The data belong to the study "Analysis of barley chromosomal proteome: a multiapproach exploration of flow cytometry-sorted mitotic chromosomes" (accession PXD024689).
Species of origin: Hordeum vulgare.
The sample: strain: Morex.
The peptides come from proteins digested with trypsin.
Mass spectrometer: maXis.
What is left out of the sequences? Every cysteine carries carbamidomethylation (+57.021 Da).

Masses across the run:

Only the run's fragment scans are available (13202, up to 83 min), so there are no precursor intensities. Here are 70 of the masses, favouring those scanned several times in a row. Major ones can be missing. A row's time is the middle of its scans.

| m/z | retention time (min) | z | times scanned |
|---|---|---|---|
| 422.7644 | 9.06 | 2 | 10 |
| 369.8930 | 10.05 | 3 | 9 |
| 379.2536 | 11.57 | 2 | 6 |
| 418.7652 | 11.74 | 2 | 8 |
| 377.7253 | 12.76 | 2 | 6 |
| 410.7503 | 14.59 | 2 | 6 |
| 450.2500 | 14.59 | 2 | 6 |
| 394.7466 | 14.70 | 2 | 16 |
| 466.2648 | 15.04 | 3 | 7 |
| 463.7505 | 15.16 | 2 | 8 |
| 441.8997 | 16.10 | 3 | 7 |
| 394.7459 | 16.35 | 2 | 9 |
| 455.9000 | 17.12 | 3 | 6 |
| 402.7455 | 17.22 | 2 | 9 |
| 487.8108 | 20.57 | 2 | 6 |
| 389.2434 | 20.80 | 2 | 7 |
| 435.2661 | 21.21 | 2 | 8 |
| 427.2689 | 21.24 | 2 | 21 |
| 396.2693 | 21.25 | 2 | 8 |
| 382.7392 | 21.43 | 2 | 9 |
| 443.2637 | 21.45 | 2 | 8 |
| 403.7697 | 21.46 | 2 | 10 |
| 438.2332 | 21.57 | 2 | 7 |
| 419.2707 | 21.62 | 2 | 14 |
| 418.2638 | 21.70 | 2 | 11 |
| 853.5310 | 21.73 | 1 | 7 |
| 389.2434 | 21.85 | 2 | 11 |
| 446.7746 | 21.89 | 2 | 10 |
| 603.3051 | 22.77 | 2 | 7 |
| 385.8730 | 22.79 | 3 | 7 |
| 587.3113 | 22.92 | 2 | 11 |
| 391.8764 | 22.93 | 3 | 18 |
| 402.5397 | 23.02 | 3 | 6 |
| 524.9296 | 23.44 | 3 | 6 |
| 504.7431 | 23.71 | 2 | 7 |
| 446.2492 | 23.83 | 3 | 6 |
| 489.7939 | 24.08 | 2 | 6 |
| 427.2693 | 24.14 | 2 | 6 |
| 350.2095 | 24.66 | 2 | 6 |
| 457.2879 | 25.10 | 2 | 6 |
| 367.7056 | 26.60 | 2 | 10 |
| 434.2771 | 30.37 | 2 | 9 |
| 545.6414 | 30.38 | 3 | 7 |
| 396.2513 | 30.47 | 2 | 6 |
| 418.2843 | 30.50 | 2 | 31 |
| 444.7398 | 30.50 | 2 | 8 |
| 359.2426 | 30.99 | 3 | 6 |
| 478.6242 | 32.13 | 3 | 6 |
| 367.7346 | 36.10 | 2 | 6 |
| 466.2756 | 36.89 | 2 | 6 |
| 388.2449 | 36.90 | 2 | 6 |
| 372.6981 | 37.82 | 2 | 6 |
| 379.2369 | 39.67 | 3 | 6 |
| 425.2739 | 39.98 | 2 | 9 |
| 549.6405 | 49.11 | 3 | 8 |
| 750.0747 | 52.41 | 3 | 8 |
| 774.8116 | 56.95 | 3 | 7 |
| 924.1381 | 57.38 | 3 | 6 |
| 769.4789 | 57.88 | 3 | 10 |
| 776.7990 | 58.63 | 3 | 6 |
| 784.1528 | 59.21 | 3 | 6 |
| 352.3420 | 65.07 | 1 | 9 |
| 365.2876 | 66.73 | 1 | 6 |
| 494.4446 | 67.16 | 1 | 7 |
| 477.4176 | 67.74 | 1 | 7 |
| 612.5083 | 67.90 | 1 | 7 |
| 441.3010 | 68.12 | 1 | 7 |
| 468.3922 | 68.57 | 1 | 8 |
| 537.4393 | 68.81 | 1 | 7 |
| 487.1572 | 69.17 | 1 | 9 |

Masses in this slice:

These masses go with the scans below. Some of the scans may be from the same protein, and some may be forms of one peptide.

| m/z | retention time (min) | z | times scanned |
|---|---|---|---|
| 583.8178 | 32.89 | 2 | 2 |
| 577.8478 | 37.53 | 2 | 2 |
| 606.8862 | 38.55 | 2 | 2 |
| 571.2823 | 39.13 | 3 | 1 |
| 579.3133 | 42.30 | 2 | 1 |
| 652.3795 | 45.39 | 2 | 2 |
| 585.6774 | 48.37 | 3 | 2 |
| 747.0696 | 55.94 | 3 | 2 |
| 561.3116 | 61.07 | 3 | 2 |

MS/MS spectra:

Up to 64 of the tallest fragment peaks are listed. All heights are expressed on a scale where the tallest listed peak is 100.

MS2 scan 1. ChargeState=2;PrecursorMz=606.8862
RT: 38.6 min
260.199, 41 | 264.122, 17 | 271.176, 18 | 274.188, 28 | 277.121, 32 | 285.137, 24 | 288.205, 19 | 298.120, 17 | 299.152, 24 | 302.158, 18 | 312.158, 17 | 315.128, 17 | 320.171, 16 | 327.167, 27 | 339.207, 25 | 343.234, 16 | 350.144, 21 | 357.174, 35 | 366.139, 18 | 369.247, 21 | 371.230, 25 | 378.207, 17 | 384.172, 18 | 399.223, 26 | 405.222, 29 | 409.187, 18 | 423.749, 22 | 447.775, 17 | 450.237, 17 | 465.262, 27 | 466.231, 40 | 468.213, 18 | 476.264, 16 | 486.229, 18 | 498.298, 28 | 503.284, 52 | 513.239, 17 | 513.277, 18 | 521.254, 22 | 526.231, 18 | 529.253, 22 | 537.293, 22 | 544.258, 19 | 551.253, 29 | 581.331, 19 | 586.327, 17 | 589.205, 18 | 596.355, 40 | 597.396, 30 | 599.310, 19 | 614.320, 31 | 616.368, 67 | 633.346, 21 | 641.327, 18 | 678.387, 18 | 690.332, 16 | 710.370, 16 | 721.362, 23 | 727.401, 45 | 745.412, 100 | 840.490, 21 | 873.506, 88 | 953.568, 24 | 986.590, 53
Possible sequences: {"LLIKEINELK": 0.99}
Peak identities:
260.199 y2
503.284 y4
616.368 y5
745.412 y6
873.506 y7
986.590 y8
597.396 b5
953.568 b8
371.230 y3-H2O
727.401 y6-H2O

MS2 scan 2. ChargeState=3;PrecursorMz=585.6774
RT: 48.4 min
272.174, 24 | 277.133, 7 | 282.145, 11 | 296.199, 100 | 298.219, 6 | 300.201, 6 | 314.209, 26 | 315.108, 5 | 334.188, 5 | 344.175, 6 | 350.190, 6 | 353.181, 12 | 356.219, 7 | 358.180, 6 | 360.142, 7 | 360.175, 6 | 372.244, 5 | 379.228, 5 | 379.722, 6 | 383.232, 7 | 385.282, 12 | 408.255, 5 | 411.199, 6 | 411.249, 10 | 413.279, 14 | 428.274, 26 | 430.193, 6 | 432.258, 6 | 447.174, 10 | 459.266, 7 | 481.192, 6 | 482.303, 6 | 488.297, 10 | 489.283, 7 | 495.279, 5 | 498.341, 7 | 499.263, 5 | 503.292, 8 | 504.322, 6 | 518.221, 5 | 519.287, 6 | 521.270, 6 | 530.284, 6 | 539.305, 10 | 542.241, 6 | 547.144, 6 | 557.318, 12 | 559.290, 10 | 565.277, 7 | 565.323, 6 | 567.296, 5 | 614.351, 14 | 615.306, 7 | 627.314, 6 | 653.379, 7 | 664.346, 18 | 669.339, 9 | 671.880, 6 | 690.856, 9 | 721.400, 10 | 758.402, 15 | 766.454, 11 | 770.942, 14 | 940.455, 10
Possible sequences: {"LTVVSTEEILLERPR": 0.90}
Peak identities:
272.174 y2
428.274 y3
557.318 y4
671.880 y11++
721.400 y12++
770.942 y13++
314.209 b3
413.279 b4
411.249 y3-NH3
539.305 y4-H2O
653.379 y5-NH3
766.454 y6-NH3
296.199 b3-H2O
482.303 b5-H2O
385.282 a4
356.219 int. EIL
360.142 int. TEE
447.174 int. STEE

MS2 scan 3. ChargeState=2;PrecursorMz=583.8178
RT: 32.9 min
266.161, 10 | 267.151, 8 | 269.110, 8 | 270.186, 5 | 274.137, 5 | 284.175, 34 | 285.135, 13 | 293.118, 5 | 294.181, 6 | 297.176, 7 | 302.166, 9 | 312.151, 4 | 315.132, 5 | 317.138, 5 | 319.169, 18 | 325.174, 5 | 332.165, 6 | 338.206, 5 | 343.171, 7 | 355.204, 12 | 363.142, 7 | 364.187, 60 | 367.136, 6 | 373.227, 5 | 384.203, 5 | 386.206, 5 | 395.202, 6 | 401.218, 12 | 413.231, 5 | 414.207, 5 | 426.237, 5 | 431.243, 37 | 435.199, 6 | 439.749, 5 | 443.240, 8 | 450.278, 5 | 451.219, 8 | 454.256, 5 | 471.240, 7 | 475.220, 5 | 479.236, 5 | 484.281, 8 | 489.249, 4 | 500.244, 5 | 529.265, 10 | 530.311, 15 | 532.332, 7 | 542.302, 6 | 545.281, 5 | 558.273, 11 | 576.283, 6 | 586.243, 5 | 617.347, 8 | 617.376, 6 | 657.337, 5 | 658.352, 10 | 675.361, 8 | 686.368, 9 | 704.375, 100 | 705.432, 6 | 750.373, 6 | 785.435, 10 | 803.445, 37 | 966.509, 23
Possible sequences: {"SLYVSSVFHK": 0.99}
Peak identities:
284.175 y2
431.243 y3
530.311 y4
617.347 y5
704.375 y6
803.445 y7
966.509 y8
364.187 b3
266.161 y2-H2O
413.231 y3-H2O
686.368 y6-H2O
785.435 y7-H2O
285.135 int. FH
384.203 int. VFH
471.240 int. SVFH

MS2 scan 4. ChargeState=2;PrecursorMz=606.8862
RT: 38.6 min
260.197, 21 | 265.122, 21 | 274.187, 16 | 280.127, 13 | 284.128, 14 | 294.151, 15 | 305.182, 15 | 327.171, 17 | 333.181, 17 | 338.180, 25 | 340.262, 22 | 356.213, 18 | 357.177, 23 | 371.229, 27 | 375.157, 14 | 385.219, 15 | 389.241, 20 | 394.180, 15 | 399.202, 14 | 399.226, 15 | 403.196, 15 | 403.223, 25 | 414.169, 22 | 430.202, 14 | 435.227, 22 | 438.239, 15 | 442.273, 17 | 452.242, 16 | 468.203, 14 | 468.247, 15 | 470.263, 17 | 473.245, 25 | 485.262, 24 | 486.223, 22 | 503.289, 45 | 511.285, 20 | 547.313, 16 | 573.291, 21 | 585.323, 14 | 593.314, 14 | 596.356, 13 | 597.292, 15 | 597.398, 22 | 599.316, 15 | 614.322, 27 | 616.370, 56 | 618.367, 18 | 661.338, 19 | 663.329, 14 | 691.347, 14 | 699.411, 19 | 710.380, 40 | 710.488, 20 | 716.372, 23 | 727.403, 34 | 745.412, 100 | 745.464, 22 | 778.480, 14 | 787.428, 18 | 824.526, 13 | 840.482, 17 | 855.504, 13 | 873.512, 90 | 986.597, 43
Same precursor as scan 1 and at about the same time. Shared peaks include scan 1's b5, y2, y4, y5, y6, y7 and y8.
Possible sequences: {"LLIKEINELK": 0.99}
Peak identities:
260.197 y2
389.241 y3
503.289 y4
616.370 y5
745.412 y6
873.512 y7
986.597 y8
340.262 b3
597.398 b5
710.488 b6
824.526 b7
371.229 y3-H2O
727.403 y6-H2O
855.504 y7-H2O
357.177 int. EIN
470.263 int. INEL
486.223 int. EINE

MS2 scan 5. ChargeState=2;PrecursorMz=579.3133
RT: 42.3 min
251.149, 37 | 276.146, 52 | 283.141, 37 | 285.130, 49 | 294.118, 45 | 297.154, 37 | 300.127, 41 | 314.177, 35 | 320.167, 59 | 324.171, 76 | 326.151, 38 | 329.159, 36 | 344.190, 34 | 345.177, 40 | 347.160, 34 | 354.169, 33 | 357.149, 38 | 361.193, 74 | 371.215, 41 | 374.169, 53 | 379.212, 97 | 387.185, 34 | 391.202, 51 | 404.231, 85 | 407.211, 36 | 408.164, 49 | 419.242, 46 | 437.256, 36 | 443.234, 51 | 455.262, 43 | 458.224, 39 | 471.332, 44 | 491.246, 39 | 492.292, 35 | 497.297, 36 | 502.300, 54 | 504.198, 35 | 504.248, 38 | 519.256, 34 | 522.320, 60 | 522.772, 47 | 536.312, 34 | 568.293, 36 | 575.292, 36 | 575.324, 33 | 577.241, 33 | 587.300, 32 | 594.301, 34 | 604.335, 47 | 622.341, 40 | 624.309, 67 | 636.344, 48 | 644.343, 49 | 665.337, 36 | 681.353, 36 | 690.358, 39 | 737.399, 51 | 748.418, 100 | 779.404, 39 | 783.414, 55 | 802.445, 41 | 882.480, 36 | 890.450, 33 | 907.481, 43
Possible sequences: {"IHQLFDWAK": 0.99}
Peak identities:
404.231 y3
519.256 y4
779.404 y6
907.481 y7
522.772 y8++
251.149 b2
379.212 b3
492.292 b4
890.450 y7-NH3
361.193 b3-H2O
622.341 b5-NH3

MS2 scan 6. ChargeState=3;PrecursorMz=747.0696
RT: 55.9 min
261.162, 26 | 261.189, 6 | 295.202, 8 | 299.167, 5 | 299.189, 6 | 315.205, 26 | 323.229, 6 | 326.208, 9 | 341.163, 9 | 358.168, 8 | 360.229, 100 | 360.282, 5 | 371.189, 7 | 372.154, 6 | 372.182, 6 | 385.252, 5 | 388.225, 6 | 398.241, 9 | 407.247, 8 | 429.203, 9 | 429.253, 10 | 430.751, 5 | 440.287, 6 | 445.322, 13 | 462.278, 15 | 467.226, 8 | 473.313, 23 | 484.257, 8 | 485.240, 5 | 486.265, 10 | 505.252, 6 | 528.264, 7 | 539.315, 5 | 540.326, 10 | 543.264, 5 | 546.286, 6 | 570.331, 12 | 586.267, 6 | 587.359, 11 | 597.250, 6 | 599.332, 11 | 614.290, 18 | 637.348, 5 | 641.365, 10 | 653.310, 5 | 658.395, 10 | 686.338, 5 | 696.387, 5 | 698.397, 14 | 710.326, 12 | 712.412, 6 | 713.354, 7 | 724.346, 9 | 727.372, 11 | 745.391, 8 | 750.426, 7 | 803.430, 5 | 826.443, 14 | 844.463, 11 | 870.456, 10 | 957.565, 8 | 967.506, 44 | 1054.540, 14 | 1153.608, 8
Possible sequences: {"FLVLNAADLEVSPGDVHFAPK": 0.99}
Peak identities:
315.205 y3
462.278 y4
599.332 y5
698.397 y6
870.456 y8
967.506 y9
484.257 y9++
1054.540 y10
1153.608 y11
261.162 b2
360.229 b3
473.313 b4
587.359 b5
658.395 b6
844.463 b8
570.331 b5-NH3
641.365 b6-NH3
712.412 b7-NH3
826.443 b8-H2O
445.322 a4
372.154 int. NAAD
398.241 int. VLNA
429.203 int. ADLE
440.287 int. LVLN
653.310 int. PGDVHF

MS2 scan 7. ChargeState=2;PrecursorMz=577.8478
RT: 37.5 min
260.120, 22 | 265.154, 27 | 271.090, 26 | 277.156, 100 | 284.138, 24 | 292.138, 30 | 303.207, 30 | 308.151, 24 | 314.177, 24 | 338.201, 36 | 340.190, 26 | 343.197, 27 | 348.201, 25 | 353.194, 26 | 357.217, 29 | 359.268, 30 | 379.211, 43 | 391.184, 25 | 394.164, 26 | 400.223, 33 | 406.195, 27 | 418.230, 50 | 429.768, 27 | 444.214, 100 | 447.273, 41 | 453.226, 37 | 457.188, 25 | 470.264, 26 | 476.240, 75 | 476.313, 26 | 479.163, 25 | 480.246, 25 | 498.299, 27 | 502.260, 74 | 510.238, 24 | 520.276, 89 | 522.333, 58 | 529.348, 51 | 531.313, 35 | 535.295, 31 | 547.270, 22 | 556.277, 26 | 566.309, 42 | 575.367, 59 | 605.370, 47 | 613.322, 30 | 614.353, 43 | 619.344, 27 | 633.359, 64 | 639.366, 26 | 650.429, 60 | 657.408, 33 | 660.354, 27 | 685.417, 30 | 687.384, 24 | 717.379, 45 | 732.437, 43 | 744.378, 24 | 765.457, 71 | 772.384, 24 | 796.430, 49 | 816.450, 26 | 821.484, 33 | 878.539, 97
Possible sequences: {"LYLDKYIVK": 0.99}
Peak identities:
359.268 y3
522.333 y4
650.429 y5
765.457 y6
878.539 y7
277.156 b2
633.359 b5
796.430 b6
605.370 a5
357.217 int. LDK

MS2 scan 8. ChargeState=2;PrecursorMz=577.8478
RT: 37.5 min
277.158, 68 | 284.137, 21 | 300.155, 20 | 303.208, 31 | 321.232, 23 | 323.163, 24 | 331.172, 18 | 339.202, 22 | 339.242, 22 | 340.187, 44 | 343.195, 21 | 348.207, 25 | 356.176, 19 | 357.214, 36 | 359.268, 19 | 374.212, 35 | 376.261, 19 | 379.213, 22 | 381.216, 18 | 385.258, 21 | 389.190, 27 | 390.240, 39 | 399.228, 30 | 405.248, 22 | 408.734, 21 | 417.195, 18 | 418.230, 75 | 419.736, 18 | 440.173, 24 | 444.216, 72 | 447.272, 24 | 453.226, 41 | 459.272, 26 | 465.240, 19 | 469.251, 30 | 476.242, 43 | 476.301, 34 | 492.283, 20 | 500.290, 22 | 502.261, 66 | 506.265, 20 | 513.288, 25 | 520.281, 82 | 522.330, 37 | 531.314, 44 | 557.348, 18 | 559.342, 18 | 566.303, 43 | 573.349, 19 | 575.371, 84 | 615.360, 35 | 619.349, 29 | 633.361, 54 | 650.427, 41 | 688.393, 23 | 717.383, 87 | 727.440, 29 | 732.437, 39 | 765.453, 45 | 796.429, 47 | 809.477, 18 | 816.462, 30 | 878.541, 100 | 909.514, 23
The same precursor as scan 7 and at about the same time. The peaks in common include scan 7's b2, b5, b6, y3, y4, y5, y6 and y7.
Possible sequences: {"LYLDKYIVK": 0.99}
Peak identities:
359.268 y3
522.330 y4
650.427 y5
765.453 y6
878.541 y7
277.158 b2
390.240 b3
633.361 b5
796.429 b6
909.514 b7
615.360 b5-H2O
357.214 int. LDK
520.281 int. YLDK

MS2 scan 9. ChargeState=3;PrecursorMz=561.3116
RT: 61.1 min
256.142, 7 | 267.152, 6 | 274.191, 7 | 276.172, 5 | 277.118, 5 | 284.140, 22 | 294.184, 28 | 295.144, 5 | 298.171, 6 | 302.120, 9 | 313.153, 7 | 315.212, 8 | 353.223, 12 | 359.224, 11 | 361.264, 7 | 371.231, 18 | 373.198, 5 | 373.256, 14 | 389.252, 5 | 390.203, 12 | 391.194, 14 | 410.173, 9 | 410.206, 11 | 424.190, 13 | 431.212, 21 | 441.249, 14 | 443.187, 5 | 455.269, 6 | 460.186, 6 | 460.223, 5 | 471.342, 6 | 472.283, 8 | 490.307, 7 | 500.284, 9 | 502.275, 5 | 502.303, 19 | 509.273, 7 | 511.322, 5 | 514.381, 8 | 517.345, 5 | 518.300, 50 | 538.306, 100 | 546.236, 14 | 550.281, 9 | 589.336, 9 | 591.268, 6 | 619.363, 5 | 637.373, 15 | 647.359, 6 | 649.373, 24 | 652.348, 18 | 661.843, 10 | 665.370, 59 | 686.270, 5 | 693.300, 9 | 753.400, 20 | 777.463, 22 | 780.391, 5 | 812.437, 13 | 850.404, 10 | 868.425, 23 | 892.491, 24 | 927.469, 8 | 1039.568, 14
Possible sequences: unidentified

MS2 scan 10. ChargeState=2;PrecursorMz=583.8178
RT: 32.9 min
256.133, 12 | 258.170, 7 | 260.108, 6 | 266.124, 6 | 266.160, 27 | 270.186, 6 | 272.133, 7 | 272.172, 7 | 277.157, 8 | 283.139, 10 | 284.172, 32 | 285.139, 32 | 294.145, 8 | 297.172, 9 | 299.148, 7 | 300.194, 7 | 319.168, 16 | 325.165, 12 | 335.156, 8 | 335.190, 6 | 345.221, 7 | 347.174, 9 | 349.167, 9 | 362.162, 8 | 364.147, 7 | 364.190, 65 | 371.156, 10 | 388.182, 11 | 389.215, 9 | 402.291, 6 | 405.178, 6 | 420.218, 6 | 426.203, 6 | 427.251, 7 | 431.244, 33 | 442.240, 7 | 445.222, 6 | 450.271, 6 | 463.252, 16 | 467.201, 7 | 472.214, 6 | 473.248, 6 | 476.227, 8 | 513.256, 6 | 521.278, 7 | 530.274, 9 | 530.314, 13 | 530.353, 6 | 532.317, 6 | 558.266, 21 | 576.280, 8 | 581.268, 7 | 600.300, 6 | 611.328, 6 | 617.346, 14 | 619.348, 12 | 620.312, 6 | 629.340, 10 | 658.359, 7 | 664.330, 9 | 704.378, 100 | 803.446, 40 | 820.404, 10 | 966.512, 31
The same precursor as scan 3 and at about the same time. Shared peaks include that scan's b3, y2, y3, y4, y5, y6, y7 and y8.
Possible sequences: {"SLYVSSVFHK": 0.99}
Peak identities:
284.172 y2
431.244 y3
530.314 y4
617.346 y5
704.378 y6
803.446 y7
966.512 y8
364.190 b3
277.157 int. LY

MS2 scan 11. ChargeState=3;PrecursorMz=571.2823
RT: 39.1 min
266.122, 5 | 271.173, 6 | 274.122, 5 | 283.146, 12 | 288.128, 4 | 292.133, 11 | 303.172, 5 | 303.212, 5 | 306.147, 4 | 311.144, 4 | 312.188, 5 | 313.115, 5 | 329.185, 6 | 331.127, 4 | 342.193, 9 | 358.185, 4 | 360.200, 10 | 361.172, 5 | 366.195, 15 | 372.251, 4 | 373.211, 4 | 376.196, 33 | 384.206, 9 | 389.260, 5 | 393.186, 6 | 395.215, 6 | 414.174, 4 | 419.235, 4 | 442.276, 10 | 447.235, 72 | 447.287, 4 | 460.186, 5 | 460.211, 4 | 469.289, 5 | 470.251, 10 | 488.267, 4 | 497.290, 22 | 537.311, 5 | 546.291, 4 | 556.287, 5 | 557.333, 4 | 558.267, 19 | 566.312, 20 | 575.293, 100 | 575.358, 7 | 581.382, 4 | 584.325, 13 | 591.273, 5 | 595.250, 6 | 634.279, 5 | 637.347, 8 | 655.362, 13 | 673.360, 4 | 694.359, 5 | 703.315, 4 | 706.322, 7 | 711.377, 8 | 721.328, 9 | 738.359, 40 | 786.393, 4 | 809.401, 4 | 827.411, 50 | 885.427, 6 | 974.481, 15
Possible sequences: {"HVFLSAGDFYQANRS": 0.99}
Peak identities:
376.196 y3
447.235 y4
575.293 y5
738.359 y6
885.427 y7
384.206 b3
497.290 b4
584.325 b5
655.362 b6
827.411 b8
974.481 b9
358.185 y3-H2O
558.267 y5-NH3
721.328 y6-NH3
361.172 y6-NH3++
366.195 b3-H2O
566.312 b5-H2O
637.347 b6-H2O
809.401 b8-H2O
292.133 int. YQ
329.185 int. LSAG
331.127 int. SAGD
342.193 int. ANR
419.235 int. FLSA
470.251 int. QANR

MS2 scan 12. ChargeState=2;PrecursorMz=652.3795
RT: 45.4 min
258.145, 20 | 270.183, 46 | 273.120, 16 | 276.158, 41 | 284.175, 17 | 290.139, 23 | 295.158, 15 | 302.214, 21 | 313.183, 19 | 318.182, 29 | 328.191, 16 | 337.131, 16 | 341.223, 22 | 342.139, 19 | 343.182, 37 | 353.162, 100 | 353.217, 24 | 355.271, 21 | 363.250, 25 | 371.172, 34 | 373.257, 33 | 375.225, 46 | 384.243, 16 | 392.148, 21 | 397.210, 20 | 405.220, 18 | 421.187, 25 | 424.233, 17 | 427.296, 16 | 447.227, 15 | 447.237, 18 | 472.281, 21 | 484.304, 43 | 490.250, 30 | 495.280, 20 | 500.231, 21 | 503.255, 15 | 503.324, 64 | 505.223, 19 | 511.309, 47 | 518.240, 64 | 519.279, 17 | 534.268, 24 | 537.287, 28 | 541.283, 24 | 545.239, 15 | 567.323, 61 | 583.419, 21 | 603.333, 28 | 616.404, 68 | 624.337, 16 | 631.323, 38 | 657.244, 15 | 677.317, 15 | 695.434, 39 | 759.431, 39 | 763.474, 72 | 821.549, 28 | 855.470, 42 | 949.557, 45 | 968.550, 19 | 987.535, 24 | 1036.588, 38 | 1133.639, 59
Possible sequences: {"AVPSWFIKVEK": 0.99}
Peak identities:
276.158 y2
375.225 y3
503.324 y4
616.404 y5
763.474 y6
949.557 y7
1036.588 y8
1133.639 y9
567.323 y9++
541.283 b5
258.145 y2-H2O
353.162 int. PSW-H2O
371.172 int. PSW
421.187 int. SWF
518.240 int. PSWF
631.323 int. PSWFI

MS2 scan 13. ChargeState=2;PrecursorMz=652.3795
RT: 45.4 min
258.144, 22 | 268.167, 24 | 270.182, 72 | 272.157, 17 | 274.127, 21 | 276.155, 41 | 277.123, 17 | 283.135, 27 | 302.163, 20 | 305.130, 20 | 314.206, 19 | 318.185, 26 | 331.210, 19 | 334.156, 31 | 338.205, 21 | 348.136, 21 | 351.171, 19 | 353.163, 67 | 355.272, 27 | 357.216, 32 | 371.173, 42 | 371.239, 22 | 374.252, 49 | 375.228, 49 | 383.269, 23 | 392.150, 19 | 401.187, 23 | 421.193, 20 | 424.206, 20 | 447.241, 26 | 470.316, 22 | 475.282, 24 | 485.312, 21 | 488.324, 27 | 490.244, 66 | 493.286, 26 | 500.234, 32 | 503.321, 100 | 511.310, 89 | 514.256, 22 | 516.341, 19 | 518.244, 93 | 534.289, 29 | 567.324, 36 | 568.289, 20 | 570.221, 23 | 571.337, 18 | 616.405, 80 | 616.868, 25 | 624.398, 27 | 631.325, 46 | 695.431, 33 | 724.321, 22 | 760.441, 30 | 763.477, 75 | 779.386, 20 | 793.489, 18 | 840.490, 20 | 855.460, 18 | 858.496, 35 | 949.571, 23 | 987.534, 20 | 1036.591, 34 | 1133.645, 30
Same precursor as scan 12 and at about the same time. Shared peaks include that scan's y3, y4, y5, y6, y7, y8, y9 and y9++.
Possible sequences: {"AVPSWFIKVEK": 0.99}
Peak identities:
276.155 y2
375.228 y3
503.321 y4
616.405 y5
763.477 y6
949.571 y7
475.282 y7++
1036.591 y8
1133.645 y9
567.324 y9++
616.868 y10++
268.167 b3
258.144 y2-H2O
357.216 y3-H2O
485.312 y4-H2O
353.163 int. PSW-H2O
371.173 int. PSW
421.193 int. SWF
447.241 int. WFI
488.324 int. FIKV
518.244 int. PSWF
631.325 int. PSWFI

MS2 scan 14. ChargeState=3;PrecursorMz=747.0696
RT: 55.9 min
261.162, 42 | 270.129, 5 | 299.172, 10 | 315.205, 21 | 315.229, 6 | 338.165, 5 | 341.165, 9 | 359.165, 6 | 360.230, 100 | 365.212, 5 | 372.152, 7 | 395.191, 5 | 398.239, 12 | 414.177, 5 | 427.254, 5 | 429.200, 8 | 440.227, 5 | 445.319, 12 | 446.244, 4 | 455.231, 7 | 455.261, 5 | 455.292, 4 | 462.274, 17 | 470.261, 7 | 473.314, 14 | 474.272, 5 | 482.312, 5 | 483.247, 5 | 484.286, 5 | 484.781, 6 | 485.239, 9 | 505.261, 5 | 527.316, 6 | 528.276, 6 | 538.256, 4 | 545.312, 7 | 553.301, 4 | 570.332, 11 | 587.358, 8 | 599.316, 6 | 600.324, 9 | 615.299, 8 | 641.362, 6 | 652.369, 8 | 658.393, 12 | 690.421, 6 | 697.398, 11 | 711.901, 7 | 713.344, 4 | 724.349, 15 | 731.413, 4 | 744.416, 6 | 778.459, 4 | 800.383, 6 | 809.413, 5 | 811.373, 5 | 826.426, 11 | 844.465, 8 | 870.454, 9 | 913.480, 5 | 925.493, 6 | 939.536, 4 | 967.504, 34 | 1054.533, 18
The same precursor as scan 6 and at about the same time. Shared peaks include that scan's b5, b6, b8, y3, y4, y8, y9 and y10.
Possible sequences: {"FLVLNAADLEVSPGDVHFAPK": 0.99}
Peak identities:
315.205 y3
462.274 y4
870.454 y8
967.504 y9
1054.533 y10
261.162 b2
360.230 b3
473.314 b4
587.358 b5
658.393 b6
844.465 b8
570.332 b5-NH3
641.362 b6-NH3
939.536 b9-H2O
445.319 a4
299.172 int. LNA
372.152 int. NAAD
429.200 int. ADLE

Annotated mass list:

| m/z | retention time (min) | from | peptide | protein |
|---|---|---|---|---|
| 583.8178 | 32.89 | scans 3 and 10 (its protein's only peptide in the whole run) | SLYVSSVFHK | PAZX (rests on one peptide) |
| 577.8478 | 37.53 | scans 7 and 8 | LYLDKYIVK | AAA+ ATPase domain-containing protein (A0A8I6Y6B9) |
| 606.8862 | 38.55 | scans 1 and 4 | LLIKEINELK | Proton pump-interactor 1 (A0A8I6YA81) |
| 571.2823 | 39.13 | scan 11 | HVFLSAGDFYQANRS | isoleucine--tRNA ligase (F2DIP0) |
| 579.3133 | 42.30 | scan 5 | IHQLFDWAK | AAA+ ATPase domain-containing protein (A0A8I6Y6B9) |
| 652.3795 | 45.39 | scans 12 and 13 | AVPSWFIKVEK | isoleucine--tRNA ligase (F2DIP0) |
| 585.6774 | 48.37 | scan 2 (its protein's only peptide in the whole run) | LTVVSTEEILLERPR | Eukaryotic translation initiation factor 3 subunit G (F2DXD4) (rests on one peptide) |
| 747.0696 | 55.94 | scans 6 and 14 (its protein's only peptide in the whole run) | FLVLNAADLEVSPGDVHFAPK | Aminopeptidase (F2DMV0) (rests on one peptide) |
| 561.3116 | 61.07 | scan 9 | unknown | - |

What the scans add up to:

- Scans 5, 7 and 8: 2 peptides of AAA+ ATPase domain-containing protein (LOC123404817, A0A8I6Y6B9). These scans cover residues 442-450 and 537-545 of its 635 residues.
- Scans 11, 12 and 13: 2 peptides of isoleucine--tRNA ligase (LOC123407557, F2DIP0). These scans cover residues 435-445 and 1158-1172 of its 1172 residues.